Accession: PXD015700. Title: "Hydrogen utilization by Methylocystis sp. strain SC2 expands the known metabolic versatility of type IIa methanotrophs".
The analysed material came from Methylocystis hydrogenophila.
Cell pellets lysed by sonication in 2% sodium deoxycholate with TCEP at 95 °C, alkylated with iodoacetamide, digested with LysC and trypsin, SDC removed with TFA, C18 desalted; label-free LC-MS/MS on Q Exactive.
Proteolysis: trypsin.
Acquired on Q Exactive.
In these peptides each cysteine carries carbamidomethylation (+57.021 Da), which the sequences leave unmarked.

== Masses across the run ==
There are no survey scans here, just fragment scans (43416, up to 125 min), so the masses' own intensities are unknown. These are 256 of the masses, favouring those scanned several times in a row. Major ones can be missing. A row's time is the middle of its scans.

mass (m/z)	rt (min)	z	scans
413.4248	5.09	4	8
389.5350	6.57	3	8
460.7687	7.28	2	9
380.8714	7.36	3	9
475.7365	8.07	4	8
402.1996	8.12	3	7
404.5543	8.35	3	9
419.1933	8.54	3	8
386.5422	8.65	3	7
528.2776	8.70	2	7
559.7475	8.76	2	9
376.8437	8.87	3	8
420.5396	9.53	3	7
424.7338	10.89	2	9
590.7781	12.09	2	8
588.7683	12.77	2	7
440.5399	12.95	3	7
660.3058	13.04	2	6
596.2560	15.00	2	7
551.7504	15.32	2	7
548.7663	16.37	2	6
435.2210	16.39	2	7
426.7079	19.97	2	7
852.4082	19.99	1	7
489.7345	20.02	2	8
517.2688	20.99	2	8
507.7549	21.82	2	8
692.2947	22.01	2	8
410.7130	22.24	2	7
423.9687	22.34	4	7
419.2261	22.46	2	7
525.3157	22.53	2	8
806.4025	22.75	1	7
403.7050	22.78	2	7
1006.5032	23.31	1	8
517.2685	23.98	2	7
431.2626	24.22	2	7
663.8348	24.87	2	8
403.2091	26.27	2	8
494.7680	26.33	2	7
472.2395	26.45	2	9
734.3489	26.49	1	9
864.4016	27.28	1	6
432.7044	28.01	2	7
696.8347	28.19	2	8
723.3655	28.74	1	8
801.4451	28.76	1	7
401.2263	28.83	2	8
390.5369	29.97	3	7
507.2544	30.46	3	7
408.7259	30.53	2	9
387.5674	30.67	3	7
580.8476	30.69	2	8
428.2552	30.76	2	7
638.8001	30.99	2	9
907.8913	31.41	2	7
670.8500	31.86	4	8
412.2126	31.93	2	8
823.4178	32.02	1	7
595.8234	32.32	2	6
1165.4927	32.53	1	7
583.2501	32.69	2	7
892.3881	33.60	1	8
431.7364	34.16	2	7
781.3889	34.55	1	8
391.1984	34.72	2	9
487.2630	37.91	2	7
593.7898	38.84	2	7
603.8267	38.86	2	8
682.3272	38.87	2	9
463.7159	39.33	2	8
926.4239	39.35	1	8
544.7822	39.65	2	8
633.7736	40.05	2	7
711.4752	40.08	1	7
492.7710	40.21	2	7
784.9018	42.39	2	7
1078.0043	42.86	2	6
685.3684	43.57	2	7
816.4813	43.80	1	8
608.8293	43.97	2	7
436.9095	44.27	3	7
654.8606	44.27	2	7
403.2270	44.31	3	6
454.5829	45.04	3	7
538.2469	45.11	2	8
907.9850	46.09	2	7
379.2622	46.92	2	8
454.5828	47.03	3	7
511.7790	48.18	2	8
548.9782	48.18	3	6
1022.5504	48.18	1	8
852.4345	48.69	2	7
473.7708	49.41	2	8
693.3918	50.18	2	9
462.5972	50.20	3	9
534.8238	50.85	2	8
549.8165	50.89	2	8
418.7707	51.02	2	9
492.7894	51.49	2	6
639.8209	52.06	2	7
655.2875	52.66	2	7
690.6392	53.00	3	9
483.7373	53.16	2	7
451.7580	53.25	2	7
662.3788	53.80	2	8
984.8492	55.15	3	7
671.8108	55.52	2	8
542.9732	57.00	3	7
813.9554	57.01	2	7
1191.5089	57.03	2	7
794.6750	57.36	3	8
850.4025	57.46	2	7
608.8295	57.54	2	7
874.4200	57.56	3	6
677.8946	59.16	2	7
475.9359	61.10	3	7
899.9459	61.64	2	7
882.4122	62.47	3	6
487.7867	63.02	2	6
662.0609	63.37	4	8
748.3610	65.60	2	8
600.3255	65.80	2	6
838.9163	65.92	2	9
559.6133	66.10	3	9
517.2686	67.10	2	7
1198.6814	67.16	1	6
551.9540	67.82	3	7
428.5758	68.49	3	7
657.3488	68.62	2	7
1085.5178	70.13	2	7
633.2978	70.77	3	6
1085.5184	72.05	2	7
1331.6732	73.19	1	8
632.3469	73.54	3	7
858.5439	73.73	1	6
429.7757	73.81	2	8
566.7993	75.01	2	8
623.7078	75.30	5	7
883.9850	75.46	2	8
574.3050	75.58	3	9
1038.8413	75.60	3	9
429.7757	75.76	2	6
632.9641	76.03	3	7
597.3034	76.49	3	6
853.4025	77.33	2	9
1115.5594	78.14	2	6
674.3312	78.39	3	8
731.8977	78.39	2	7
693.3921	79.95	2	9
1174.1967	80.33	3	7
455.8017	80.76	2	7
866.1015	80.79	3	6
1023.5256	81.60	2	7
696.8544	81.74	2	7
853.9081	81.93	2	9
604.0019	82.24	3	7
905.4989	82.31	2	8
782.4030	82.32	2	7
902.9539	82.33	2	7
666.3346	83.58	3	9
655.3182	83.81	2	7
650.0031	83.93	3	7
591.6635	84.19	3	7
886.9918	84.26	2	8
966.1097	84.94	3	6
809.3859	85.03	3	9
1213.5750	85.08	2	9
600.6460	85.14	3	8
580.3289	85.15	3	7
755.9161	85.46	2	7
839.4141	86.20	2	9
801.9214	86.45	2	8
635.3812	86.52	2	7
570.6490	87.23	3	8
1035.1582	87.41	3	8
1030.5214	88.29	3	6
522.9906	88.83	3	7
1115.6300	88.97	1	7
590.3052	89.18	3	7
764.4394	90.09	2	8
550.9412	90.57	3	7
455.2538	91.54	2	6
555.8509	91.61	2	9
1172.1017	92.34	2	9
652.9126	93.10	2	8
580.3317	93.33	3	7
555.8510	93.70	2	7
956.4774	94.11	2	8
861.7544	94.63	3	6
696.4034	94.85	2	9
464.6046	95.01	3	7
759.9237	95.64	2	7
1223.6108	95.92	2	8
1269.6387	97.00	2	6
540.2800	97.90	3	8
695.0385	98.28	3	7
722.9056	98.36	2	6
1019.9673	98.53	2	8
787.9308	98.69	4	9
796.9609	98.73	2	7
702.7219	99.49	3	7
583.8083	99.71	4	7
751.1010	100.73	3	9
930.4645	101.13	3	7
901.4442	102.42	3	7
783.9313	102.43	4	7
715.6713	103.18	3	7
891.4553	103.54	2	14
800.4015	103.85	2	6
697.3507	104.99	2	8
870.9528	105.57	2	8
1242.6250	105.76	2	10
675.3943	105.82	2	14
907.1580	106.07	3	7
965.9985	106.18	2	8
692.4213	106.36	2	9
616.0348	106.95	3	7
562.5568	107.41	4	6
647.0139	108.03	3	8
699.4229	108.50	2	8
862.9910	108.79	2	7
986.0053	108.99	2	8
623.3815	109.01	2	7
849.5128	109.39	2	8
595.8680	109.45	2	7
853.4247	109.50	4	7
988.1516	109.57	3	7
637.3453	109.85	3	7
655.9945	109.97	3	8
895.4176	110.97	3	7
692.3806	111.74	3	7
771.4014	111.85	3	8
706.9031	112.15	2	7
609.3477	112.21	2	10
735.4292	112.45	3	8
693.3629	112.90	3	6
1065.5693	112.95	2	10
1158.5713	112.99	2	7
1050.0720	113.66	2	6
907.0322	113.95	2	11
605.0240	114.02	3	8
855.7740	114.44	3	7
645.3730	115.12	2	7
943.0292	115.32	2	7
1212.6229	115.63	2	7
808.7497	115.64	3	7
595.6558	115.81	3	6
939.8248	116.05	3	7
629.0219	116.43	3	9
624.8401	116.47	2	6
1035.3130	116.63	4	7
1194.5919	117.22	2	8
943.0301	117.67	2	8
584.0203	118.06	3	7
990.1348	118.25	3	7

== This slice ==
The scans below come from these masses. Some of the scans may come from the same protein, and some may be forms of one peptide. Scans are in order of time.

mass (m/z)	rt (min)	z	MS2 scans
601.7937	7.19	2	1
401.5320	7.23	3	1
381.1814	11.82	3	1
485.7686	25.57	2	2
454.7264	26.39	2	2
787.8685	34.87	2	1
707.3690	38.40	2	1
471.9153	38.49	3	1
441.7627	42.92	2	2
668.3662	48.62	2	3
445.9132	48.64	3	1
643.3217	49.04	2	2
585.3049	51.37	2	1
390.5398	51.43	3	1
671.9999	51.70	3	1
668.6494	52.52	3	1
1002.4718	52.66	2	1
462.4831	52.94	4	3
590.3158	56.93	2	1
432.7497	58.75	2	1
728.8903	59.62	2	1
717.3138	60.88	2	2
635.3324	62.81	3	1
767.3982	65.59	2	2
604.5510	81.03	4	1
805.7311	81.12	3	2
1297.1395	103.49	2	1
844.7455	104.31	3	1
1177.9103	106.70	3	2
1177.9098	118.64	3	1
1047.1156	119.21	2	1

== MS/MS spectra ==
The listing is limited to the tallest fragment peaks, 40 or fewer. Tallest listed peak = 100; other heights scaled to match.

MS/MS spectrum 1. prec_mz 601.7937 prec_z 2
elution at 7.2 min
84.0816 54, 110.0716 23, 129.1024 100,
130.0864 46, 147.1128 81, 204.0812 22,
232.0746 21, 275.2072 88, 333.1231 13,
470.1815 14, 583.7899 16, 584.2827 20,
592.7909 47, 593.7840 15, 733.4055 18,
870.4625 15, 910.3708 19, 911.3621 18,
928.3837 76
Suggested sequence: CATHTELDKK (prob. 99%)
From: Formaldehyde-activating enzyme (fae, A0A3G8M4W4, Methylocystis rosea)
Identified fragments: y1-H2O at 129.1024, y2 at 275.2072, y1 at 147.1128, b8 at 928.3837, Imm-K-NH3 at 84.0816, precursor-H2O 2+ at 592.7909, y1-NH3 at 130.0864, Imm-H at 110.0716, a2 at 204.0812, b2 at 232.0746, b8-H2O at 910.3708, y6 at 733.4055, y7 at 870.4625, b4 at 470.1815, b3 at 333.1231

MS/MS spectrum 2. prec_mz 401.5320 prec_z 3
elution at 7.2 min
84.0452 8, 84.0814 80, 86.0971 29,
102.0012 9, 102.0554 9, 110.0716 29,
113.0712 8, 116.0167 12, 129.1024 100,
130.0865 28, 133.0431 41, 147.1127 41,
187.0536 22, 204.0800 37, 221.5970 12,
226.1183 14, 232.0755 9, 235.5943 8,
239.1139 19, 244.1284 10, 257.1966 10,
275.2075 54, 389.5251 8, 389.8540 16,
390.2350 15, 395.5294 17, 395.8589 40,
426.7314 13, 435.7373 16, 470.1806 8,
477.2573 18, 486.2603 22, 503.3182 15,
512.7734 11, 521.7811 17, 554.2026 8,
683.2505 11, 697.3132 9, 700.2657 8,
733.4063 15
The same neutral mass as scan 1, in a different charge state and at about the same time. Recurring here: that scan's b2, b4, y1, y2 and y6.
Suggested sequence: CATHTELDKK (prob. 99%)
From: Formaldehyde-activating enzyme (fae, A0A3G8M4W4, Methylocystis rosea)
Identified fragments: y1-H2O at 129.1024, Imm-K-NH3 at 84.0814, y2 at 275.2075, a1 at 133.0431, y1 at 147.1127, precursor-NH3 3+ at 395.8589, a2 at 204.0800, Imm-L/I at 86.0971, Imm-H at 110.0716, y1-NH3 at 130.0865, y8 2+ at 486.2603, int. TH at 239.1139, y8-H2O 2+ at 477.2573, precursor-H2O 3+ at 395.5294, y9 2+ at 521.7811, y7 2+ at 435.7373, y3 at 390.2350, y4 at 503.3182, y6 at 733.4063, y7-H2O 2+ at 426.7314, y9-H2O 2+ at 512.7734, int. DK at 244.1284, y2-H2O at 257.1966, b2 at 232.0755, Imm-E at 102.0554, Imm-E-H2O at 84.0452, b6 at 700.2657, b4 2+ at 235.5943, b4 at 470.1806

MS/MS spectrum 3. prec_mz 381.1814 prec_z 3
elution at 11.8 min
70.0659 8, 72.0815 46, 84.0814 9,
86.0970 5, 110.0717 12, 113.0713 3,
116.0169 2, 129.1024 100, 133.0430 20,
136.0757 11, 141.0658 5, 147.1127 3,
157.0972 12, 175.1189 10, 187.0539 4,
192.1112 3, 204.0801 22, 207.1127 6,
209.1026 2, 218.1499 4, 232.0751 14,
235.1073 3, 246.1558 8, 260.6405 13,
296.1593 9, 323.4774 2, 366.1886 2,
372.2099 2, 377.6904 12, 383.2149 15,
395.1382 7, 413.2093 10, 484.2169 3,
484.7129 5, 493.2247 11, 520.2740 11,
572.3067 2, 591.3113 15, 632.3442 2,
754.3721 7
Suggested sequence: GVCAYAHHAR (prob. 99%)
From: Hydroxylamine reductase (hcp, A0A3G8M4L7, Methylocystis rosea)
Identified fragments: a2 at 129.1024, Imm-V at 72.0815, int. CA-CO at 204.0801, Imm-C(cam) at 133.0430, y3 at 383.2149, y5 at 591.3113, int. CA at 232.0751, y4 2+ at 260.6405, Imm-H at 110.0717, y6 2+ at 377.6904, b2 at 157.0972, y4 at 520.2740, Imm-Y at 136.0757, y8 2+ at 493.2247, y7 2+ at 413.2093, y1 at 175.1189, y5 2+ at 296.1593, y2 at 246.1558, int. CAY at 395.1382, y6 at 754.3721, int. AY-CO at 207.1127, y8-NH3 2+ at 484.7129, int. AY at 235.1073, y3 2+ at 192.1112, b9 2+ at 484.2169, int. AH at 209.1026, y3-NH3 at 366.1886

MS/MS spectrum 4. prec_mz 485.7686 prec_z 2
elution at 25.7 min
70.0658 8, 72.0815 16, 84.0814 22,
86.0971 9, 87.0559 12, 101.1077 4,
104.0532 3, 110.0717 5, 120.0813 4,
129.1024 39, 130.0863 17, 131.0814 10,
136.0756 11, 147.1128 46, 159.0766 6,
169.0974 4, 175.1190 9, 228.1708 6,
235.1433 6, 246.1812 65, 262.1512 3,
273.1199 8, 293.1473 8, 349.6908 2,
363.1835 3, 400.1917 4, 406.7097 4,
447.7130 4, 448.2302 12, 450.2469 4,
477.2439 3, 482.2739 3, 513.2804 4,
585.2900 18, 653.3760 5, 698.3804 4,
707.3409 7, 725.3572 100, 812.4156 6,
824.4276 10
Suggested sequence: AGDRLPDVK (prob. 99%)
From: Glutathione-dependent peroxiredoxin (F7D13_09935, A0ABX6EJY1, Methylocystis rosea)
Identified fragments: b7 at 725.3572, y2 at 246.1812, y1 at 147.1128, y1-H2O at 129.1024, Imm-K-NH3 at 84.0814, y1-NH3 at 130.0863, Imm-V at 72.0815, b8 at 824.4276, Imm-L/I at 86.0971, Imm-P at 70.0658, b7-H2O at 707.3409, y2-H2O at 228.1708, b5 at 513.2804, y8 2+ at 450.2469, b4 at 400.1917, Imm-K at 101.1077, int. DRLP at 482.2739, b7 2+ at 363.1835

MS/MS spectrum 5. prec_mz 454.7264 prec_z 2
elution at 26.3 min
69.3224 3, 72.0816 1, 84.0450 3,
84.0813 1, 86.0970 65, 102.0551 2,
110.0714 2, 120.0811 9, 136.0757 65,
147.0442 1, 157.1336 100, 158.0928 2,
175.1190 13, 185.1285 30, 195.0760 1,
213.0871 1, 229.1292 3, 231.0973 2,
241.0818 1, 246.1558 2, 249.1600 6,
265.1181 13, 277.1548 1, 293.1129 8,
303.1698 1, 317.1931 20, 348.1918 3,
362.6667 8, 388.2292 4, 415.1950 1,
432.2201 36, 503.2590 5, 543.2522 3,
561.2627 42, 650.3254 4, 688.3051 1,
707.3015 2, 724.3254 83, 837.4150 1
Suggested sequence: ALYEDAAR (prob. 99%)
From: Hydroxylamine reductase (hcp, A0A3G8M4L7, Methylocystis rosea)
Identified fragments: a2 at 157.1336, y6 at 724.3254, Imm-Y at 136.0757, Imm-L/I at 86.0970, y5 at 561.2627, y4 at 432.2201, b2 at 185.1285, y3 at 317.1931, y1 at 175.1190, int. YE-CO at 265.1181, y6 2+ at 362.6667, int. YE at 293.1129, int. LY-CO at 249.1600, Imm-E-H2O at 84.0450, y5-H2O at 543.2522, y2-NH3 at 229.1292, b3 at 348.1918, y2 at 246.1558, y1-NH3 at 158.0928, Imm-E at 102.0551, y6-NH3 at 707.3015, int. LY at 277.1548, y4-NH3 at 415.1950, y7 at 837.4150

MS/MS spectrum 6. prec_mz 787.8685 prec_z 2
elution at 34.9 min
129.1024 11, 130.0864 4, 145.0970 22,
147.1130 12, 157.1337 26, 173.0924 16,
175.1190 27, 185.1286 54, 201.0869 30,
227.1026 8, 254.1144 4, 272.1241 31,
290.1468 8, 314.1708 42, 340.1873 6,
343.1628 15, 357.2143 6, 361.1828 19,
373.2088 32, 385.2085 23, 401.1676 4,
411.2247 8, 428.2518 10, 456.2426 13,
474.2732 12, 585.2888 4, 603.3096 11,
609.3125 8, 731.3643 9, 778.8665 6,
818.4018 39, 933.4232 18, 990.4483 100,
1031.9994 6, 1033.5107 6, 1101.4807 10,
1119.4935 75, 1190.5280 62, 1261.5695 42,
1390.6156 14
Suggested sequence: LAEAAEGDSQELADR (prob. 99%)
From: Uncharacterized protein (EHO51_19385, A0A3G8MAR9, Methylocystis rosea)
Identified fragments: y9 at 990.4483, y10 at 1119.4935, y11 at 1190.5280, b2 at 185.1286, y12 at 1261.5695, b3 at 314.1708, y7 at 818.4018, int. AEA at 272.1241, int. AE at 201.0869, y1 at 175.1190, a2 at 157.1337, b4 at 385.2085, y3 at 361.1828, y8 at 933.4232, int. AE-CO at 173.0924, int. AEAA at 343.1628, y13 at 1390.6156, b5 at 456.2426, y5 at 603.3096, a5 at 428.2518, y6 at 731.3643, y2 at 290.1468, a4 at 357.2143, precursor-H2O 2+ at 778.8665, b6 at 585.2888, int. EAAE at 401.1676, int. AEA-H2O at 254.1144

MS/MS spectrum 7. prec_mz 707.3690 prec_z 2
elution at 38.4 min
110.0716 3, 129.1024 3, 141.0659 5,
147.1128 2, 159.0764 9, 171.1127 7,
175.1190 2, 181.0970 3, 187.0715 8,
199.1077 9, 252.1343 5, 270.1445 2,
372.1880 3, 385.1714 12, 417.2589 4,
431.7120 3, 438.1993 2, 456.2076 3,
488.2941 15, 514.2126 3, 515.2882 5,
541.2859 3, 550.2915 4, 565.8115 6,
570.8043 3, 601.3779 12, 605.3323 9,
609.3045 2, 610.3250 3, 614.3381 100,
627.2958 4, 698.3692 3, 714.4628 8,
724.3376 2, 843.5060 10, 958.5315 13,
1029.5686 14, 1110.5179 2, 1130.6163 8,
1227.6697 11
Suggested sequence: GEPTADELIANRK (prob. 99%)
From: Formaldehyde-activating enzyme (fae, A0A3G8M4W4, Methylocystis rosea)
Identified fragments: y11 2+ at 614.3381, y4 at 488.2941, y9 at 1029.5686, y8 at 958.5315, y5 at 601.3779, b4 at 385.1714, y11 at 1227.6697, y7 at 843.5060, int. PT at 199.1077, y11-H2O 2+ at 605.3323, a2 at 159.0764, y10 at 1130.6163, b2 at 187.0715, y6 at 714.4628, int. PT-CO at 171.1127, y10 2+ at 565.8115, y9 2+ at 515.2882, int. PTA-H2O at 252.1343, int. PTADEL at 627.2958, y3 at 417.2589, int. PTADE at 514.2126, precursor-H2O 2+ at 698.3692, int. PT-H2O at 181.0970, y1-H2O at 129.1024, b5 at 456.2076, int. PTA at 270.1445, y1 at 147.1128, b5-H2O at 438.1993

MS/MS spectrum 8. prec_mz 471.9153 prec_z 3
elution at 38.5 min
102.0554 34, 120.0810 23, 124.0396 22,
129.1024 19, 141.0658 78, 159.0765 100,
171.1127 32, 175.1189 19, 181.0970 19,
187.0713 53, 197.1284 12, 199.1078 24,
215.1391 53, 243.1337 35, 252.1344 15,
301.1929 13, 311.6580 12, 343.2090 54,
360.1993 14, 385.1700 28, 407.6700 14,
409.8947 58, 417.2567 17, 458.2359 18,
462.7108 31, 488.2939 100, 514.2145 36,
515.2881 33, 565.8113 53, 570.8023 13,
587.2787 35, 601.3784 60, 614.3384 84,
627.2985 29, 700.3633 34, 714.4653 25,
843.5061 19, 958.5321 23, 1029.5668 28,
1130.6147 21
Same neutral mass as scan 7, in a different charge state and at about the same time. Shared peaks include scan 7's y6, y7, y8, y9, y9 2+, y10, y10 2+ and y11 2+.
Suggested sequence: GEPTADELIANRK (prob. 99%)
From: Formaldehyde-activating enzyme (fae, A0A3G8M4W4, Methylocystis rosea)
Identified fragments: y4 at 488.2939, a2 at 159.0765, y11 2+ at 614.3384, y5 at 601.3784, y11 3+ at 409.8947, b2 at 187.0713, y10 2+ at 565.8113, int. PTADE at 514.2145, Imm-E at 102.0554, y9 2+ at 515.2881, int. PT-CO at 171.1127, int. PTADEL at 627.2985, y9 at 1029.5668, b4 at 385.1700, y6 at 714.4653, int. PT at 199.1078, y8 at 958.5321, y10 at 1130.6147, y1-H2O at 129.1024, y7 at 843.5061, int. PT-H2O at 181.0970, y3 at 417.2567, y5 2+ at 301.1929
Probable second peptide in the scan: ELLEDPAR [z=2] - y1 at 175.1189, b2 at 243.1337, y3 at 343.2090, y4 at 458.2359, y5 at 587.2787, y6 at 700.3633

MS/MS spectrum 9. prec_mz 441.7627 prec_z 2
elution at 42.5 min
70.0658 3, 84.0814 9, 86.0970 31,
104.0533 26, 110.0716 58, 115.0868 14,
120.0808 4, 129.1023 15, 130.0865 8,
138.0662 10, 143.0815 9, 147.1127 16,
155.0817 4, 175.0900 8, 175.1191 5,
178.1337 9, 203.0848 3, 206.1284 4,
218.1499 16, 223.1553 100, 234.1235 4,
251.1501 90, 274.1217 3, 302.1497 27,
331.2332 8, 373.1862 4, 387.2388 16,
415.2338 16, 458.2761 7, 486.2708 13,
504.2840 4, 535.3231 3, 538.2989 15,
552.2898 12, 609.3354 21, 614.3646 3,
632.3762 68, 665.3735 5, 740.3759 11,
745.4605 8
Suggested sequence: HLPGFIAK (prob. 99%)
From: Glutathione-dependent peroxiredoxin (F7D13_09935, A0ABX6EJY1, Methylocystis rosea)
Identified fragments: a2 at 223.1553, b2 at 251.1501, y6 at 632.3762, Imm-H at 110.0716, Imm-L/I at 86.0970, int. PGF at 302.1497, y2 at 218.1499, int. LPGF at 415.2338, y1 at 147.1127, y1-H2O at 129.1023, int. PGFIA at 486.2708, b5 at 552.2898, Imm-K-NH3 at 84.0814, y1-NH3 at 130.0865, y7 at 745.4605, y3 at 331.2332, b6 at 665.3735, int. PG at 155.0817, Imm-F at 120.0808, y5 at 535.3231, Imm-P at 70.0658

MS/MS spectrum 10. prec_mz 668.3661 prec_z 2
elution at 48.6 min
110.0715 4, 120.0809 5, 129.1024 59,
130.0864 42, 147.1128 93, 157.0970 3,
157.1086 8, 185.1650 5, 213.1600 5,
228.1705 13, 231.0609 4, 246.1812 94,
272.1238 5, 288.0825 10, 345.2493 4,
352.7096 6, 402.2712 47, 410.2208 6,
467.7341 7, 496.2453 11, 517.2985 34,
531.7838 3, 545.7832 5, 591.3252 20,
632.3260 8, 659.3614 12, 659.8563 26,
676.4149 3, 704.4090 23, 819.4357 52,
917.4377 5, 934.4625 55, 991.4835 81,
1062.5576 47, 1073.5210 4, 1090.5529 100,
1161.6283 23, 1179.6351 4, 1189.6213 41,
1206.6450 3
Suggested sequence: RYSALIDDGVVK (prob. 99%)
From: Glutathione-dependent peroxiredoxin (F7D13_09935, A0ABX6EJY1, Methylocystis rosea)
Identified fragments: b10 at 1090.5529, y2 at 246.1812, y1 at 147.1128, b9 at 991.4835, y1-H2O at 129.1024, b8 at 934.4625, b7 at 819.4357, a10 at 1062.5576, y4 at 402.2712, y1-NH3 at 130.0864, b11 at 1189.6213, y5 at 517.2985, precursor-NH3 2+ at 659.8563, a11 at 1161.6283, b6 at 704.4090, b5 at 591.3252, y2-H2O at 228.1705, precursor-H2O 2+ at 659.3614, b9 2+ at 496.2453, int. DDG at 288.0825, y6 at 632.3260, b8 2+ at 467.7341, b7 2+ at 410.2208, b6 2+ at 352.7096, b10 2+ at 545.7832, b8-NH3 at 917.4377, int. DGV at 272.1238, y11 at 1179.6351, b10-NH3 at 1073.5210, int. DD at 231.0609, y3 at 345.2493, a6 at 676.4149, int. GV at 157.0970

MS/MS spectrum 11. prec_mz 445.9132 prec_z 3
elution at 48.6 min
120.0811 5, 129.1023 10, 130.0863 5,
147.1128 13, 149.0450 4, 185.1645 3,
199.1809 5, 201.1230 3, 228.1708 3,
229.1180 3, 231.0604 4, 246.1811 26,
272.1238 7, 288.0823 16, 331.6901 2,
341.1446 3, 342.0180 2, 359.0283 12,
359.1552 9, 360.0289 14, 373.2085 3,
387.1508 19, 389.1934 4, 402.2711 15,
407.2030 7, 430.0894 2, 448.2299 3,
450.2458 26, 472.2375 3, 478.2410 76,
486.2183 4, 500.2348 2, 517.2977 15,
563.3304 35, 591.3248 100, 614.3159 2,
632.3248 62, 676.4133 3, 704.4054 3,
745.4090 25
The same neutral mass as scan 10, in a different charge state and at about the same time. Recurring here: scan 10's b5, b6, y1, y2, y4, y5 and y6.
Suggested sequence: RYSALIDDGVVK (prob. 99%)
From: Glutathione-dependent peroxiredoxin (F7D13_09935, A0ABX6EJY1, Methylocystis rosea)
Identified fragments: b5 at 591.3248, b4 at 478.2410, y6 at 632.3248, a5 at 563.3304, a4 at 450.2458, y2 at 246.1811, y7 at 745.4090, int. DDGV at 387.1508, int. DDG at 288.0823, y4 at 402.2711, y5 at 517.2977, y1 at 147.1128, y1-H2O at 129.1023, b3 at 407.2030, int. DGV at 272.1238, y1-NH3 at 130.0863, int. DD at 231.0604, b3-H2O at 389.1934, y2-H2O at 228.1708, b6 at 704.4054, y7 2+ at 373.2085, int. ID at 229.1180, int. ID-CO at 201.1230, a6 at 676.4133, y6-H2O at 614.3159

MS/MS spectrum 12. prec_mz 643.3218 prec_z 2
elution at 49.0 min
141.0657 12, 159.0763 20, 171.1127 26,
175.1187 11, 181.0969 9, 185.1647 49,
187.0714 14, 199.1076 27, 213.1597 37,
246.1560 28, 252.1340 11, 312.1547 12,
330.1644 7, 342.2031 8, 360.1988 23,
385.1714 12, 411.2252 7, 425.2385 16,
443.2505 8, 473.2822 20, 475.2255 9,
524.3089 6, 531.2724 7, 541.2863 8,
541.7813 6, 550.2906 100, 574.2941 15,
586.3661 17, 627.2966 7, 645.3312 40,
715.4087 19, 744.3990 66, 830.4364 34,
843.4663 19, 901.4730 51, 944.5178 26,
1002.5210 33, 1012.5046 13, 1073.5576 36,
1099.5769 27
Compared with scan 7, this peptide measures about 128.09 Da lighter. The peaks in common include scan 7's b2 and b4. Shifted by that mass: scan 7's y4 to 360.1988 (y3 here), y5 to 473.2822 (y4 here), y6 to 586.3661 (y5 here), y7 to 715.4087 (y6 here), y8 to 830.4364 (y7 here).
Suggested sequence: GEPTADELIANR (prob. 99%)
From: Formaldehyde-activating enzyme (fae, A0A3G8M4W4, Methylocystis rosea)
Identified fragments: y10 2+ at 550.2906, y8 at 901.4730, y7 at 830.4364, y9 at 1002.5210, int. PT at 199.1076, y10 at 1099.5769, int. PT-CO at 171.1127, y3 at 360.1988, a2 at 159.0763, y4 at 473.2822, y6 at 715.4087, y5 at 586.3661, b2 at 187.0714, b4 at 385.1714, y1 at 175.1187, int. PT-H2O at 181.0969, y10-H2O 2+ at 541.2863, int. PTADEL at 627.2966, y10-NH3 2+ at 541.7813
Probable second peptide in the scan: IVETVVAVNDAR [z=2] - b2 at 213.1597, y2 at 246.1560, b3 at 342.2031, b4 at 443.2505, y4 at 475.2255, y5 at 574.2941, y6 at 645.3312, y7 at 744.3990, y8 at 843.4663, y9 at 944.5178, y10 at 1073.5576

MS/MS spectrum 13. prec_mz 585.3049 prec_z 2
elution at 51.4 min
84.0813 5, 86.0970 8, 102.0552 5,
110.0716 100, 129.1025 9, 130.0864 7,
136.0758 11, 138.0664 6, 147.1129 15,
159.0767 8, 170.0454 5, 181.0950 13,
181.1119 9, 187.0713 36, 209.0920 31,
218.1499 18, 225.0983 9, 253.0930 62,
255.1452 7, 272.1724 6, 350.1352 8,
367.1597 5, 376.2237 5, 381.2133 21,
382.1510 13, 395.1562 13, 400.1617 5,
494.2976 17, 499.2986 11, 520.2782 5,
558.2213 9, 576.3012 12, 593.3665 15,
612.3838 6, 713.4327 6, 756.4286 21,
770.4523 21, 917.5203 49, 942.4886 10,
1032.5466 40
Suggested sequence: HDFGTIGGLPR (prob. 99%)
From: Hydroxylamine reductase (hcp, A0A3G8M4L7, Methylocystis rosea)
Identified fragments: Imm-H at 110.0716, b2 at 253.0930, y9 at 917.5203, y10 at 1032.5466, y8 at 770.4523, b3-H2O at 382.1510, precursor-H2O 2+ at 576.3012, y5 at 499.2986, a2 at 225.0983, Imm-L/I at 86.0970, int. GT at 159.0767, y2-NH3 at 255.1452, y7 at 713.4327, y2 at 272.1724, y6 at 612.3838, b3 at 400.1617
Probable second peptide in the scan: EPGEYVLYAK [z=2] - y1 at 147.1129, y2 at 218.1499, y3 at 381.2133, y4 at 494.2976, y5 at 593.3665, y6 at 756.4286, y8 at 942.4886

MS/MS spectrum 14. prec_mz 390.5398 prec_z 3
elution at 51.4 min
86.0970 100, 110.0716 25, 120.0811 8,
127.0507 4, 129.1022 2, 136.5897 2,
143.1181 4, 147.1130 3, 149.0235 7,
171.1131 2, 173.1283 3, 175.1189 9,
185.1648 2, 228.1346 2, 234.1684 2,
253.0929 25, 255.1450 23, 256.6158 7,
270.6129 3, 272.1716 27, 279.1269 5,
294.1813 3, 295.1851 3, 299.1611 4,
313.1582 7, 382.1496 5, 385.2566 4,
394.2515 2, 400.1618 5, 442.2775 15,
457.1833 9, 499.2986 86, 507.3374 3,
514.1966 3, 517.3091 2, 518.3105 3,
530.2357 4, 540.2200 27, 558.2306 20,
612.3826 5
Same neutral mass as scan 13, in a different charge state and at about the same time. Recurring here: that scan's b2, b3, y2, y5 and y6.
Suggested sequence: HDFGTIGGLPR (prob. 99%)
From: Hydroxylamine reductase (hcp, A0A3G8M4L7, Methylocystis rosea)
Identified fragments: Imm-L/I at 86.0970, y5 at 499.2986, b5-H2O at 540.2200, y2 at 272.1716, b2 at 253.0929, Imm-H at 110.0716, y2-NH3 at 255.1450, b5 at 558.2306, y4 at 442.2775, b4 at 457.1833, y1 at 175.1189, Imm-F at 120.0811, b3-H2O at 382.1496, y6 at 612.3826, b3 at 400.1618, a5 at 530.2357, y3 at 385.2566, int. IG-CO at 143.1181, b2 2+ at 127.0507, b5-H2O 2+ at 270.6129, int. IG at 171.1131, y2 2+ at 136.5897, int. IGG at 228.1346

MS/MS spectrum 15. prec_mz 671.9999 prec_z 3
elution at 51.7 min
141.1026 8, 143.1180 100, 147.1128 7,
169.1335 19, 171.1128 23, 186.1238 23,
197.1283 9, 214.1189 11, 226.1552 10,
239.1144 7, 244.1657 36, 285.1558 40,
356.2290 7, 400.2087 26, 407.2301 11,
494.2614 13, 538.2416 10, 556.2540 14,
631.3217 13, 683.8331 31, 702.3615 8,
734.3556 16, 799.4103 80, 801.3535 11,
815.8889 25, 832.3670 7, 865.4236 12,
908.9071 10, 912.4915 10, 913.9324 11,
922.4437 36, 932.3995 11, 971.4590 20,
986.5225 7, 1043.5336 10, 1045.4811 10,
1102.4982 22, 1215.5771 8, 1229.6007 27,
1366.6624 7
Suggested sequence: GINVYTHGEMLPAHSYPK (prob. 99%)
From: Hydroxylamine reductase (hcp, A0A3G8M4L7, Methylocystis rosea)
Identified fragments: a2 at 143.1180, y7 at 799.4103, b3 at 285.1558, y16 2+ at 922.4437, y2 at 244.1657, y12 2+ at 683.8331, y11 at 1229.6007, y7 2+ at 400.2087, y14 2+ at 815.8889, b2 at 171.1128, int. NV-CO at 186.1238, b10 at 1102.4982, b9 at 971.4590, y13 2+ at 734.3556, int. PAHSY at 556.2540, y4 at 494.2614, y5 at 631.3217, y15 2+ at 865.4236, int. NV at 214.1189, y3 at 407.2301, y16-NH3 2+ at 913.9324, y9 at 1043.5336, y8 at 912.4915, y2-H2O at 226.1552, b11 at 1215.5771, y6 at 702.3615, y1 at 147.1128, y12 at 1366.6624, int. TH at 239.1144

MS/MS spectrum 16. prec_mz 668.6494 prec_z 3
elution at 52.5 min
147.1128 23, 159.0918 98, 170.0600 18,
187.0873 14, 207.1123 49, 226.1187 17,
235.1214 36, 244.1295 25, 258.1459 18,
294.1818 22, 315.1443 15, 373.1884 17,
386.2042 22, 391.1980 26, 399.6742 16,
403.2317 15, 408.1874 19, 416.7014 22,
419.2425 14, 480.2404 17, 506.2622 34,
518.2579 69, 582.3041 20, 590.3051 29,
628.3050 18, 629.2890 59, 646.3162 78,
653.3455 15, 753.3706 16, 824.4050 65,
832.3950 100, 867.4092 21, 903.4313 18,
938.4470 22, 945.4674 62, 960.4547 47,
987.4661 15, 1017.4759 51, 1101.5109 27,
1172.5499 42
Suggested sequence: AYPHLAGNYGGAWQDQQK (prob. 99%)
From: Hydroxylamine reductase (hcp, A0A3G8M4L7, Methylocystis rosea)
Identified fragments: y6 at 832.3950, Imm-W at 159.0918, y5 at 646.3162, y4 at 518.2579, b8 at 824.4050, y5-NH3 at 629.2890, y9 at 1017.4759, a2 at 207.1123, y8 at 960.4547, b12 at 1172.5499, int. PH at 235.1214, int. PHLAGN at 590.3051, b11 at 1101.5109, y1 at 147.1128, y3-NH3 at 386.2042, y6 2+ at 416.7014, b5 at 582.3041, y6-NH3 2+ at 408.1874, y5-H2O at 628.3050, y7 at 903.4313, y2-NH3 at 258.1459, int. WQ at 315.1443, b9 at 987.4661, y3 at 403.2317, b6 at 653.3455, int. PHLA at 419.2425

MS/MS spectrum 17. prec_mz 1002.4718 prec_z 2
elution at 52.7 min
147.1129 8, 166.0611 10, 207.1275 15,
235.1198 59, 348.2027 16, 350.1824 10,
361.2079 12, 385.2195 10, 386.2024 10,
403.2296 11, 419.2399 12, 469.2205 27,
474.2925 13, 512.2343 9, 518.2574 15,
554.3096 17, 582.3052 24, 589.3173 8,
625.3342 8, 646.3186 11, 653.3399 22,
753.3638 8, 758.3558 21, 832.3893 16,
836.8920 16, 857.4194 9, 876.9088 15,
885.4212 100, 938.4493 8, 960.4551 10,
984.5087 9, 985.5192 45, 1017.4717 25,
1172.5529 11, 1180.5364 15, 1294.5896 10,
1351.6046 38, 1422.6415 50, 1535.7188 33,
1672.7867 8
Same neutral mass as scan 16, at another charge and at about the same time. Shared peaks include that scan's b12, y1, y3, y4, y5, y6, y8 and y9.
Suggested sequence: AYPHLAGNYGGAWQDQQK (prob. 99%)
From: Hydroxylamine reductase (hcp, A0A3G8M4L7, Methylocystis rosea)
Identified fragments: y16 2+ at 885.4212, int. PH at 235.1198, y13 at 1422.6415, y12 at 1351.6046, y14 at 1535.7188, b4 at 469.2205, y9 at 1017.4717, b5 at 582.3052, b6 at 653.3399, a5 at 554.3096, y15 2+ at 836.8920, y6 at 832.3893, int. PHL at 348.2027, y16-NH3 2+ at 876.9088, y10 at 1180.5364, y4 at 518.2574, int. PHLA at 419.2399, b12 at 1172.5529, y3 at 403.2296, y5 at 646.3186, y8 at 960.4551, y3-NH3 at 386.2024, y11 at 1294.5896, y3-H2O at 385.2195, y15 at 1672.7867, y1 at 147.1129

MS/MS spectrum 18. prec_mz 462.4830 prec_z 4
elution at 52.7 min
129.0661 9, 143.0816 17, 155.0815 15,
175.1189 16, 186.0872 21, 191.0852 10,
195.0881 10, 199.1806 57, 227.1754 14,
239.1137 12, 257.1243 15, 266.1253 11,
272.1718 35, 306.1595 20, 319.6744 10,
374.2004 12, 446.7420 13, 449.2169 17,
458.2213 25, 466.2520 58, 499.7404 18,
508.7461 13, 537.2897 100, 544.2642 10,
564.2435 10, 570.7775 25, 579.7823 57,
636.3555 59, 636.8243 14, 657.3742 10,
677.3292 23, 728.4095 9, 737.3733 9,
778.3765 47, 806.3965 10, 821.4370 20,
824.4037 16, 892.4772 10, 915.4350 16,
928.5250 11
Suggested sequence: GPVGHAFASMAGQVAGHPR (prob. 99%)
From: Formaldehyde-activating enzyme (fae, A0A3G8M4W4, Methylocystis rosea)
Identified fragments: y5 at 537.2897, y6 at 636.3555, y4 at 466.2520, y2 at 272.1718, int. GQ at 186.0872, y8 at 821.4370, y1 at 175.1189, b9 at 824.4037, b2 at 155.0815, int. AGQ at 257.1243, y9 2+ at 446.7420, y7-NH3 2+ at 374.2004, int. GHA at 266.1253, b9-H2O at 806.3965, y9 at 892.4772, int. GH at 195.0881, b8 at 737.3733, int. AG at 129.0661

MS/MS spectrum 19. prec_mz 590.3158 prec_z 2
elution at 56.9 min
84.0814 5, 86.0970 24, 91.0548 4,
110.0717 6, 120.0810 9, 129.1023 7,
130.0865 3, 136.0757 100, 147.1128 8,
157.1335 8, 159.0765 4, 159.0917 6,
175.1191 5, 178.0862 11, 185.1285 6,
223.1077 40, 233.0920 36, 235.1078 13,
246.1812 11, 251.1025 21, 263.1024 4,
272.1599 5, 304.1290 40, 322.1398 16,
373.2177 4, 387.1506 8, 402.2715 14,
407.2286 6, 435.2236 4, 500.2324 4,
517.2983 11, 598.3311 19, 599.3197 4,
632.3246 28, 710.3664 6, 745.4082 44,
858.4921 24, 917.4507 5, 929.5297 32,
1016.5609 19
Compared with scan 10, the neutral mass is about 156.10 Da lighter. The peaks in common include that scan's y1, y2, y4, y5 and y6. Moved by the same mass: that scan's b5 to 435.2236 (b4 here).
Suggested sequence: YSALIDDGVVK (prob. 99%)
From: Glutathione-dependent peroxiredoxin (F7D13_09935, A0ABX6EJY1, Methylocystis rosea)
Identified fragments: Imm-Y at 136.0757, y7 at 745.4082, b3-H2O at 304.1290, a2 at 223.1077, b2-H2O at 233.0920, y9 at 929.5297, y6 at 632.3246, Imm-L/I at 86.0970, y8 at 858.4921, b2 at 251.1025, y10 at 1016.5609, b3 at 322.1398, y4 at 402.2715, y5 at 517.2983, y2 at 246.1812, int. AL-CO at 157.1335, y1 at 147.1128, int. DDGV at 387.1506, y1-H2O at 129.1023, a4 at 407.2286, int. AL at 185.1285, Imm-K-NH3 at 84.0814, int. SAL at 272.1599, b4 at 435.2236, int. SA at 159.0765, y1-NH3 at 130.0865

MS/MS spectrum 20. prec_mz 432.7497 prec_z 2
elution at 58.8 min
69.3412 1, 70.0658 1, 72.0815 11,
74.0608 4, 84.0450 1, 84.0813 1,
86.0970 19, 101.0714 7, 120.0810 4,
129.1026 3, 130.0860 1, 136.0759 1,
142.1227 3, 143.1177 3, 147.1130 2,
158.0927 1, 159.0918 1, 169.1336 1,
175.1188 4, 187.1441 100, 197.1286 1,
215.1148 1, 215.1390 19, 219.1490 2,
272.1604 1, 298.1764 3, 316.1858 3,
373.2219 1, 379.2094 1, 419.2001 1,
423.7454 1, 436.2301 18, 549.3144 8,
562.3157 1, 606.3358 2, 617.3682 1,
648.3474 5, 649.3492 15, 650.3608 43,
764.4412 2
Suggested sequence: TITIGFGR (prob. 99%)
From: Hydroxylamine reductase (hcp, A0A3G8M4L7, Methylocystis rosea)
Identified fragments: a2 at 187.1441, y6 at 650.3608, Imm-L/I at 86.0970, b2 at 215.1390, y4 at 436.2301, y5 at 549.3144, a1 at 74.0608, y1 at 175.1188, Imm-F at 120.0810, b3-H2O at 298.1764, b3 at 316.1858, y4-NH3 at 419.2001, y7-H2O 2+ at 373.2219, y2-NH3 at 215.1148, y1-NH3 at 158.0927, int. TIG at 272.1604, precursor-H2O 2+ at 423.7454, y3 at 379.2094, b2-H2O at 197.1286

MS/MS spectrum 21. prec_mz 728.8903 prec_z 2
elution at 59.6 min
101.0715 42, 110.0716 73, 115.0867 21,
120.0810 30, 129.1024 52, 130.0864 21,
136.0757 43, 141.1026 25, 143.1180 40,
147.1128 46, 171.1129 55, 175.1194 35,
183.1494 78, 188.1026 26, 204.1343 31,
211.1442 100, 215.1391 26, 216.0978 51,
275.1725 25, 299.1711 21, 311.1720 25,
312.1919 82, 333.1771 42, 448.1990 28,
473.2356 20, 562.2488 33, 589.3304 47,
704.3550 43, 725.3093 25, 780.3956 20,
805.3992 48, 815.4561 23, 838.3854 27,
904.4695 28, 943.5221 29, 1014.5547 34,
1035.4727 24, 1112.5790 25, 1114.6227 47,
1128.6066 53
Suggested sequence: NTLNAQNLEALGAK (prob. 99%)
From: Uncharacterized protein (EHO51_19385, A0A3G8MAR9, Methylocystis rosea)
Identified fragments: y11 at 1128.6066, y1-H2O at 129.1024, b2 at 216.0978, y1 at 147.1128, Imm-Q at 101.0715, y10 at 1014.5547, y9 at 943.5221, a2 at 188.1026, y3 at 275.1725, b3-H2O at 311.1720, y8 at 815.4561, y1-NH3 at 130.0864, int. LNA at 299.1711

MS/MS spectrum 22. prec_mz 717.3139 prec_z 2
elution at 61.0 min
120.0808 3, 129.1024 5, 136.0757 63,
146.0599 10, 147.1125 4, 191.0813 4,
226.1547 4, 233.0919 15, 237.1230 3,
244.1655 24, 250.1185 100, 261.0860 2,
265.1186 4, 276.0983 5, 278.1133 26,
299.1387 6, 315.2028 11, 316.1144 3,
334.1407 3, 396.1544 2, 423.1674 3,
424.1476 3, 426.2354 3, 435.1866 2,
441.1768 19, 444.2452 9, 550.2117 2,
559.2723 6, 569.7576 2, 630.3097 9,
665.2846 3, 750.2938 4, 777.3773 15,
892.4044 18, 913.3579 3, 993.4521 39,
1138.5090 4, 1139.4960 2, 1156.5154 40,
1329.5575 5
Suggested sequence: NYYTDFADEAPK (prob. 99%)
From: Hydroxylamine reductase (hcp, A0A3G8M4L7, Methylocystis rosea)
Identified fragments: a2 at 250.1185, Imm-Y at 136.0757, y10 at 1156.5154, y9 at 993.4521, b2 at 278.1133, y2 at 244.1655, b3 at 441.1768, y8 at 892.4044, y7 at 777.3773, y3 at 315.2028, y4 at 444.2452, y6 at 630.3097, y5 at 559.2723, y1-H2O at 129.1024, y1 at 147.1125, y2-H2O at 226.1547, int. YT at 265.1186, y10-H2O at 1138.5090, Imm-F at 120.0808, y4-H2O at 426.2354, b3-NH3 at 424.1476, b3-H2O at 423.1674, int. ADE at 316.1144, int. DFA at 334.1407, int. YT-CO at 237.1230, y10-NH3 at 1139.4960, b2-NH3 at 261.0860, int. TDFA at 435.1866, y10-H2O 2+ at 569.7576

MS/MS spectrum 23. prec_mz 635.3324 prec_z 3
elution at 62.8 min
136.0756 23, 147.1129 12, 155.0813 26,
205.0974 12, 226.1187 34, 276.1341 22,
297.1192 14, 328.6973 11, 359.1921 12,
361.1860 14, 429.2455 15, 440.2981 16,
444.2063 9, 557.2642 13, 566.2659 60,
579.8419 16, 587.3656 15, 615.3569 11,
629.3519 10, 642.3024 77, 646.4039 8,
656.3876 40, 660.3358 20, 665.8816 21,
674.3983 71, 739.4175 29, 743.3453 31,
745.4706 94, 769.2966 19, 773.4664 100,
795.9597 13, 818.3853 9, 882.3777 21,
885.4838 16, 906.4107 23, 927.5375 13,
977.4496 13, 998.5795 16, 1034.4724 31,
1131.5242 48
Suggested sequence: RVALFSVPGAYTPTCHK (prob. 99%)
From: Glutathione-dependent peroxiredoxin (F7D13_09935, A0ABX6EJY1, Methylocystis rosea)
Identified fragments: b7 at 773.4664, a7 at 745.4706, y5 at 642.3024, b6 at 674.3983, y10 2+ at 566.2659, y10 at 1131.5242, b6-H2O at 656.3876, int. PGA at 226.1187, y6 at 743.3453, y9 at 1034.4724, int. PG at 155.0813, y7 at 906.4107, Imm-Y at 136.0756, b4 at 440.2981, b10 at 998.5795, b5 at 587.3656, y8 at 977.4496, y10-H2O 2+ at 557.2642, b9 at 927.5375, y1 at 147.1129, b6-H2O 2+ at 328.6973, y3 at 444.2063, a6 at 646.4039

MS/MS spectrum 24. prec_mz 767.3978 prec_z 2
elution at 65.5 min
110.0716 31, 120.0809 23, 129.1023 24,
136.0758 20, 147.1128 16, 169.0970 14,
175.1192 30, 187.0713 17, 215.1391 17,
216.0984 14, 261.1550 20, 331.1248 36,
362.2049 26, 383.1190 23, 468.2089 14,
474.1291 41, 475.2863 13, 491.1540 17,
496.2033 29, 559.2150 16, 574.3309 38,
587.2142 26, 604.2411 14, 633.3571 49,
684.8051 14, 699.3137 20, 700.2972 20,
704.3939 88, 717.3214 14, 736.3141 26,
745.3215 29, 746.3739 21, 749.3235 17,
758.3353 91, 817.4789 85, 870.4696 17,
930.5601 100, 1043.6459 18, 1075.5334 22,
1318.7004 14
Suggested sequence: QSDCIIIAGTLTNK (prob. 99%)
From: NADH-quinone oxidoreductase subunit B (nuoB, A0ABX6EH06, Methylocystis rosea)
Identified fragments: y9 at 930.5601, y7 at 704.3939, y8 at 817.4789, y6 at 633.3571, b4-NH3 at 474.1291, b3 at 331.1248, y3 at 362.2049, b5-NH3 at 587.2142, y1-H2O at 129.1023, b6-NH3 at 700.2972, y2 at 261.1550, b6-H2O at 699.3137, y10 at 1043.6459, int. TL at 215.1391, b4 at 491.1540, y1 at 147.1128, b6 at 717.3214, y12 at 1318.7004, b5 at 604.2411, b2 at 216.0984, y4 at 475.2863

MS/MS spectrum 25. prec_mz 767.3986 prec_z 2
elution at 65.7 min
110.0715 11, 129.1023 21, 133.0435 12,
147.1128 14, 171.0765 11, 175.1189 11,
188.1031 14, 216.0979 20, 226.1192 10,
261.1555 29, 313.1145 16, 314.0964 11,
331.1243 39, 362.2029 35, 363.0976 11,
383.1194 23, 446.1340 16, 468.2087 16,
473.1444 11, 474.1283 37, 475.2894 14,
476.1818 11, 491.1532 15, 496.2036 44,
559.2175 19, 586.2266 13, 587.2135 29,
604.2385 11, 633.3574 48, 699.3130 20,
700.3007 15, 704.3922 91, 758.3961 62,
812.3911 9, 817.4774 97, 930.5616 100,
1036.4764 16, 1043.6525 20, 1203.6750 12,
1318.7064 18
Same precursor as scan 24 and at about the same time. Recurring here: scan 24's y3, y4, y6, y7, y8, y9, y10 and y12.
Suggested sequence: QSDCIIIAGTLTNK (prob. 99%)
From: NADH-quinone oxidoreductase subunit B (nuoB, A0ABX6EH06, Methylocystis rosea)
Identified fragments: y9 at 930.5616, y8 at 817.4774, y7 at 704.3922, precursor-H2O 2+ at 758.3961, y6 at 633.3574, b3 at 331.1243, b4-NH3 at 474.1283, y3 at 362.2029, y2 at 261.1555, b5-NH3 at 587.2135, y1-H2O at 129.1023, y10 at 1043.6525, b6-H2O at 699.3130, b2 at 216.0979, y12 at 1318.7064, b3-H2O at 313.1145, b6-NH3 at 700.3007, b4 at 491.1532, y1 at 147.1128, a2 at 188.1031, y4 at 475.2894, b5-H2O at 586.2266, Imm-C(cam) at 133.0435, y11 at 1203.6750, b5 at 604.2385, b3-NH3 at 314.0964, int. SDCI at 476.1818, b4-H2O at 473.1444, int. SDC at 363.0976, b7-H2O at 812.3911

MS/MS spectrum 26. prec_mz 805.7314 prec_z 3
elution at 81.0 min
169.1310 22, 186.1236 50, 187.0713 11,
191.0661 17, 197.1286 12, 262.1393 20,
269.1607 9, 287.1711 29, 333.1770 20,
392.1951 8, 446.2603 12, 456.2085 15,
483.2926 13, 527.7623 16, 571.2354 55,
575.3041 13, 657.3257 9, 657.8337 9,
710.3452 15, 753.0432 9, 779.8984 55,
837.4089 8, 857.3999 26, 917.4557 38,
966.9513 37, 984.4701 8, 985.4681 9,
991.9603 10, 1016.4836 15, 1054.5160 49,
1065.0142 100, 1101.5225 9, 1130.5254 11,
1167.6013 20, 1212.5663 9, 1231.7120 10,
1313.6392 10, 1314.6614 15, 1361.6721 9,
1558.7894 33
Suggested sequence: TGKPVGSDDPFFLHLNDELADK (prob. 99%)
From: NADH-quinone oxidoreductase subunit B (nuoB, A0ABX6EH06, Methylocystis rosea)
Identified fragments: y19 2+ at 1065.0142, y13 2+ at 779.8984, int. PVGSDD at 571.2354, int. GK at 186.1236, y9 at 1054.5160, y8 at 917.4557, y17 2+ at 966.9513, y13 at 1558.7894, b3 at 287.1711, b9 at 857.3999, y2 at 262.1393, y3 at 333.1770, y10 at 1167.6013, y9 2+ at 527.7623, y19 3+ at 710.3452, y11 at 1314.6614, int. PVGSD at 456.2085, y18 2+ at 1016.4836, y5 at 575.3041, b5 at 483.2926, int. PV at 197.1286, y4 at 446.2603, int. AD at 187.0713, y11 2+ at 657.8337, b18 2+ at 985.4681, y20 3+ at 753.0432, b3-H2O at 269.1607, b11 at 1101.5225, b13 at 1361.6721, y14 2+ at 837.4089, int. PFF at 392.1951

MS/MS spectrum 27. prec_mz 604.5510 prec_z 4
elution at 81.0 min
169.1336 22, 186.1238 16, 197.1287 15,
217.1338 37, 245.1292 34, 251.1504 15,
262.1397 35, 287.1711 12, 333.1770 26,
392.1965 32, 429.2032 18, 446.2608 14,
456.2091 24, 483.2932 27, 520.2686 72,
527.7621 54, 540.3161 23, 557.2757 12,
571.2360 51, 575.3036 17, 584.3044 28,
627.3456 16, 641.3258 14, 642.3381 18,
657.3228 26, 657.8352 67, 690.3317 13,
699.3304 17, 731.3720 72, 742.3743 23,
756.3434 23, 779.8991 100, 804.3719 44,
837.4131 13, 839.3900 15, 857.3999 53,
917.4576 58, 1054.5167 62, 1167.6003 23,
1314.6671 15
The same neutral mass as scan 26, in a different charge state and at about the same time. Recurring here: that scan's y8, y9, y9 2+, y10, y11, y11 2+, y13 2+ and y14 2+.
Suggested sequence: TGKPVGSDDPFFLHLNDELADK (prob. 99%)
From: NADH-quinone oxidoreductase subunit B (nuoB, A0ABX6EH06, Methylocystis rosea)
Identified fragments: y13 2+ at 779.8991, y12 2+ at 731.3720, y13 3+ at 520.2686, y11 2+ at 657.8352, y9 at 1054.5167, y8 at 917.4576, y9 2+ at 527.7621, b9 at 857.3999, int. PVGSDD at 571.2360, y7 at 804.3719, int. PF-CO at 217.1338, y2 at 262.1397, int. PF at 245.1292, int. PFF at 392.1965, y10 2+ at 584.3044, b5 at 483.2932, y3 at 333.1770, int. PVGSD at 456.2091, b6 at 540.3161, y10 at 1167.6003, b8 at 742.3743, int. PV-CO at 169.1336, int. PFFLH at 642.3381, b9 2+ at 429.2032, y5 at 575.3036, int. GK at 186.1238, b7 at 627.3456, y11 at 1314.6671, int. LH at 251.1504, b9-H2O at 839.3900, int. PV at 197.1287, y4 at 446.2608, y6 at 690.3317, y14 2+ at 837.4131, b3 at 287.1711

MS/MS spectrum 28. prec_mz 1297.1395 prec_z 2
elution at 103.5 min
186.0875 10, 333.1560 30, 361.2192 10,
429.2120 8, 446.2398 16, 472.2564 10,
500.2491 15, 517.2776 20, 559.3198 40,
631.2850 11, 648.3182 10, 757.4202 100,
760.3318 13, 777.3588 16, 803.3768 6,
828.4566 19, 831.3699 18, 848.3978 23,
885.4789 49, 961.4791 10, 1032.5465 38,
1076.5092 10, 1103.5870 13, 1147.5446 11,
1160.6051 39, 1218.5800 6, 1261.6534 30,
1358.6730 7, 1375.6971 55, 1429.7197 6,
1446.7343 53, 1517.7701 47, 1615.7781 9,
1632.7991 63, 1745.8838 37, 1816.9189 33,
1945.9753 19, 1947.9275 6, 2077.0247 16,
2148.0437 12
Suggested sequence: ANFLAMEALDAANTGAFGAPTPTSVR (prob. 99%)
From: Hydroxylamine reductase (hcp, A0A3G8M4L7, Methylocystis rosea)
Identified fragments: y7 at 757.4202, y17 at 1632.7991, y14 at 1375.6971, y15 at 1446.7343, y9 at 885.4789, y16 at 1517.7701, y5 at 559.3198, y12 at 1160.6051, y10 at 1032.5465, y18 at 1745.8838, y19 at 1816.9189, b3 at 333.1560, y13 at 1261.6534, b8 at 848.3978, b5 at 517.2776, y20 at 1945.9753, y8 at 828.4566, b8-NH3 at 831.3699, b7 at 777.3588, b4 at 446.2398, b5-NH3 at 500.2491, y11 at 1103.5870, b7-NH3 at 760.3318, y22 at 2148.0437, b6-NH3 at 631.2850, b11 at 1147.5446, b10 at 1076.5092, y3 at 361.2192, b6 at 648.3182, b9 at 961.4791, b2 at 186.0875, y17-NH3 at 1615.7781, b4-NH3 at 429.2120, y14-NH3 at 1358.6730, b12 at 1218.5800, y15-NH3 at 1429.7197

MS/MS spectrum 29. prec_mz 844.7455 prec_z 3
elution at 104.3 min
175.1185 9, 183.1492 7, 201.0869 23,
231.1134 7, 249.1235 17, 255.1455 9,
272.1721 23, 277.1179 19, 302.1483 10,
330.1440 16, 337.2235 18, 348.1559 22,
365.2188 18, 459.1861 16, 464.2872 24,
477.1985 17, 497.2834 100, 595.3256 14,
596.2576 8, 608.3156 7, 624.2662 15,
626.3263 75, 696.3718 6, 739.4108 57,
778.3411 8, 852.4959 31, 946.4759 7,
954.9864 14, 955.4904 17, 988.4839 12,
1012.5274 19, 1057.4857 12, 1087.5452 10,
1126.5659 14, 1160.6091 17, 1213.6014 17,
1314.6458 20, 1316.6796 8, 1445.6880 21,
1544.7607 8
Suggested sequence: EFAEFPGPIVMTSNCLIEPQPR (prob. 99%)
From: Hydroxylamine reductase (hcp, A0A3G8M4L7, Methylocystis rosea)
Identified fragments: y4 at 497.2834, y5 at 626.3263, y6 at 739.4108, y7 at 852.4959, int. PGPIV at 464.2872, y2 at 272.1721, int. AE at 201.0869, b3 at 348.1559, y12 at 1445.6880, y11 at 1314.6458, y8 at 1012.5274, b2 at 277.1179, int. PGPI at 365.2188, y17 2+ iso1 at 955.4904, b4 at 477.1985, y10 at 1213.6014, a2 at 249.1235, b3-H2O at 330.1440, b4-H2O at 459.1861, b5 at 624.2662, y9 at 1126.5659, int. PGPIVM at 595.3256, y17 2+ at 954.9864, b9 at 988.4839, b10 at 1087.5452, int. FPG at 302.1483, y1 at 175.1185, y2-NH3 at 255.1455, y13 at 1544.7607, b7 at 778.3411, y17-NH3 2+ at 946.4759, y5-H2O at 608.3156

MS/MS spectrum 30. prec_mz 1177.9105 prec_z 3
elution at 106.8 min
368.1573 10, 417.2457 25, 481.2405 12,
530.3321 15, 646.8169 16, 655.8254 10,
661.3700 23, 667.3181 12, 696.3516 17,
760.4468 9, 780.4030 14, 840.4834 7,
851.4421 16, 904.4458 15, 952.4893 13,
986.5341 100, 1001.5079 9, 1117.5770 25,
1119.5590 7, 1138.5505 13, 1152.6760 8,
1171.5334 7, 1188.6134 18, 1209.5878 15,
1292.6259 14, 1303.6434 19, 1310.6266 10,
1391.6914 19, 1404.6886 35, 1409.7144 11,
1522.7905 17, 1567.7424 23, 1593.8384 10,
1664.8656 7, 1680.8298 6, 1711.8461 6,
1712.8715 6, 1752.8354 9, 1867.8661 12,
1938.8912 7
Suggested sequence: TEHIWLATGEATVLAADGQYTDAMPEVMIGNVK (prob. 99%)
From: Formaldehyde-activating enzyme (fae, A0A3G8M4W4, Methylocystis rosea)
Identified fragments: y9 at 986.5341, y13 at 1404.6886, y10 at 1117.5770, y4 at 417.2457, y6 at 661.3700, y14 at 1567.7424, b13-H2O at 1391.6914, y12 at 1303.6434, y11 at 1188.6134, b14 at 1522.7905, b13-H2O 2+ at 696.3516, b12-H2O 2+ at 646.8169, b7 at 851.4421, y5 at 530.3321, b11 at 1209.5878, b6 at 780.4030, b12-H2O at 1292.6259, b8 at 952.4893, b10 at 1138.5505, y17 at 1867.8661, b4 at 481.2405, b5 at 667.3181, b13 at 1409.7144, b12 at 1310.6266, b12 2+ at 655.8254, b15 at 1593.8384, b3 at 368.1573, y7 at 760.4468, y16 at 1752.8354, y18 at 1938.8912, b16 at 1664.8656

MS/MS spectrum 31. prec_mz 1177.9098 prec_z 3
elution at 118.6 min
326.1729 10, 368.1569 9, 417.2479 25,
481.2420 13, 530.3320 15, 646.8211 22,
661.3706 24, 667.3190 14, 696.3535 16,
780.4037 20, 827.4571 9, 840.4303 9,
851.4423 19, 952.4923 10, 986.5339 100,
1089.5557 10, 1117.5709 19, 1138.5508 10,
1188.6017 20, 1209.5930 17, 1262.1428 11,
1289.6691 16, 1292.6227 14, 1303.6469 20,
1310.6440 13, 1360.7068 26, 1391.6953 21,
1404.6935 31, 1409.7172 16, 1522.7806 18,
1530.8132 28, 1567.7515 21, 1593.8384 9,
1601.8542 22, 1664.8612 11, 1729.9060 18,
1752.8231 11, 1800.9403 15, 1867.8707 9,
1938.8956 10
The same precursor as scan 30, but 12 min later. Recurring here: that scan's y10, y11, y12, y13, y14, y16, y17 and y18.
Suggested sequence: TEHIWLATGEATVLAADGQYTDAMPEVMIGNVK (prob. 99%)
From: Formaldehyde-activating enzyme (fae, A0A3G8M4W4, Methylocystis rosea)
Identified fragments: y9 at 986.5339, y13 at 1404.6935, y4 at 417.2479, y6 at 661.3706, b12-H2O 2+ at 646.8211, b13-H2O at 1391.6953, y14 at 1567.7515, y12 at 1303.6469, y11 at 1188.6017, b6 at 780.4037, y10 at 1117.5709, b7 at 851.4423, b14 at 1522.7806, b11 at 1209.5930, b13-H2O 2+ at 696.3535, b13 at 1409.7172, y5 at 530.3320, b12-H2O at 1292.6227, b5 at 667.3190, b12 at 1310.6440, b4 at 481.2420, y16 at 1752.8231, b16 at 1664.8612, int. PEV at 326.1729, b8 at 952.4923, b10 at 1138.5508, y18 at 1938.8956, b3 at 368.1569, b15 at 1593.8384, y17 at 1867.8707

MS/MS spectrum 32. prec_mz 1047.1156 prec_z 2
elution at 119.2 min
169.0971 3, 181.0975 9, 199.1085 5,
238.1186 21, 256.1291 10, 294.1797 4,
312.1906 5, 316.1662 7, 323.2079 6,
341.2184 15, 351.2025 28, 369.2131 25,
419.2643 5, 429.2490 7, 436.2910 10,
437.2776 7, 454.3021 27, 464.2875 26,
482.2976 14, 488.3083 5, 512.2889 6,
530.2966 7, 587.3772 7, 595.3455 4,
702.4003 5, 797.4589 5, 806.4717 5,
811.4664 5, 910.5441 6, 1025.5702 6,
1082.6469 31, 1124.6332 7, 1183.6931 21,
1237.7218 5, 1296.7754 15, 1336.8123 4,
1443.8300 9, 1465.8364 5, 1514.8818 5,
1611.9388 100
Suggested sequence: IGPTLPAFLTPALVDVLVEK (prob. 99%)
From: Hydroxylamine reductase (hcp, A0A3G8M4L7, Methylocystis rosea)
Identified fragments: y15 at 1611.9388, y10 at 1082.6469, b4-H2O at 351.2025, a5 at 454.3021, b5-H2O at 464.2875, b4 at 369.2131, int. GPT-H2O at 238.1186, y11 at 1183.6931, y12 at 1296.7754, a4 at 341.2184, b5 at 482.2976, int. GPT at 256.1291, int. PT-H2O at 181.0975, int. PAF at 316.1662, int. LPAF at 429.2490, y5 at 587.3772, int. PAFLT at 530.2966, b9 at 910.5441, int. PT at 199.1085, b8 at 797.4589, y15 2+ at 806.4717, y6 at 702.4003, y14 at 1514.8818, int. PTL at 312.1906, y4 at 488.3083, int. PTL-H2O at 294.1797, int. PALVDV at 595.3455, int. PA at 169.0971

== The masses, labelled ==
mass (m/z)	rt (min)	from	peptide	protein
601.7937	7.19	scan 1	CATHTELDKK	fae
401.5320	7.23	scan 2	CATHTELDKK	fae
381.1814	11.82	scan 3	GVCAYAHHAR	hcp
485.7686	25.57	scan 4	AGDRLPDVK	Glutathione-dependent peroxiredoxin (A0ABX6EJY1)
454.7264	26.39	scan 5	ALYEDAAR	hcp
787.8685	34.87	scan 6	LAEAAEGDSQELADR	Uncharacterized protein (A0A3G8MAR9)
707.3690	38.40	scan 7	GEPTADELIANRK	fae
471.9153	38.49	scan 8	GEPTADELIANRK	fae
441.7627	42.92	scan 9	HLPGFIAK	Glutathione-dependent peroxiredoxin (A0ABX6EJY1)
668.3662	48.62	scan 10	RYSALIDDGVVK	Glutathione-dependent peroxiredoxin (A0ABX6EJY1)
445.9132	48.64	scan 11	RYSALIDDGVVK	Glutathione-dependent peroxiredoxin (A0ABX6EJY1)
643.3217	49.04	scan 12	GEPTADELIANR	fae
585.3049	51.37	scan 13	HDFGTIGGLPR	hcp
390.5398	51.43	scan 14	HDFGTIGGLPR	hcp
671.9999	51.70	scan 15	GINVYTHGEMLPAHSYPK	hcp
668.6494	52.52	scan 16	AYPHLAGNYGGAWQDQQK	hcp
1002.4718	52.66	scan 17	AYPHLAGNYGGAWQDQQK	hcp
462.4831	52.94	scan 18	GPVGHAFASMAGQVAGHPR	fae
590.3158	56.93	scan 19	YSALIDDGVVK	Glutathione-dependent peroxiredoxin (A0ABX6EJY1)
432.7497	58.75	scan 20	TITIGFGR	hcp
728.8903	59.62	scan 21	NTLNAQNLEALGAK	Uncharacterized protein (A0A3G8MAR9)
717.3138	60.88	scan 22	NYYTDFADEAPK	hcp
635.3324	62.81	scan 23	RVALFSVPGAYTPTCHK	Glutathione-dependent peroxiredoxin (A0ABX6EJY1)
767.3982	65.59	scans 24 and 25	QSDCIIIAGTLTNK	nuoB
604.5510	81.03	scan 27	TGKPVGSDDPFFLHLNDELADK	nuoB
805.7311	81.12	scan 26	TGKPVGSDDPFFLHLNDELADK	nuoB
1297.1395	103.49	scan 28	ANFLAMEALDAANTGAFGAPTPTSVR	hcp
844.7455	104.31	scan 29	EFAEFPGPIVMTSNCLIEPQPR	hcp
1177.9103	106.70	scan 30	TEHIWLATGEATVLAADGQYTDAMPEVMIGNVK	fae
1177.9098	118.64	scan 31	TEHIWLATGEATVLAADGQYTDAMPEVMIGNVK	fae
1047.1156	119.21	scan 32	IGPTLPAFLTPALVDVLVEK	hcp

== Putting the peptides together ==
- Scans 1, 2, 7, 8, 12, 18, 30 and 31: 5 peptides of Formaldehyde-activating enzyme (fae, A0A3G8M4W4, Methylocystis rosea). These scans cover residues 2-53, 126-135 and 155-167 of its 180 residues.
- Scans 3, 5, 13, 14, 15, 16, 17, 20, 22, 28, 29 and 32: 10 peptides of Hydroxylamine reductase (hcp, A0A3G8M4L7, Methylocystis rosea). These scans cover residues 100-107, 164-173, 213-238, 268-285, 288-327, 372-379, 415-426, 443-453 and 514-533 of its 554 residues.
- Scans 4, 9, 10, 11, 19 and 23: 5 peptides of Glutathione-dependent peroxiredoxin (F7D13_09935, A0ABX6EJY1, Methylocystis rosea). These scans cover residues 5-13, 35-51, 53-60 and 127-138 of its 161 residues.
- Scans 6 and 21: 2 peptides of Uncharacterized protein (EHO51_19385, A0A3G8MAR9, Methylocystis rosea). These scans cover residues 5-18 and 139-153 of its 478 residues.
- Scans 24, 25, 26 and 27: 2 peptides of NADH-quinone oxidoreductase subunit B (nuoB, A0ABX6EH06, Methylocystis rosea). These scans cover residues 26-47 and 103-116 of its 196 residues.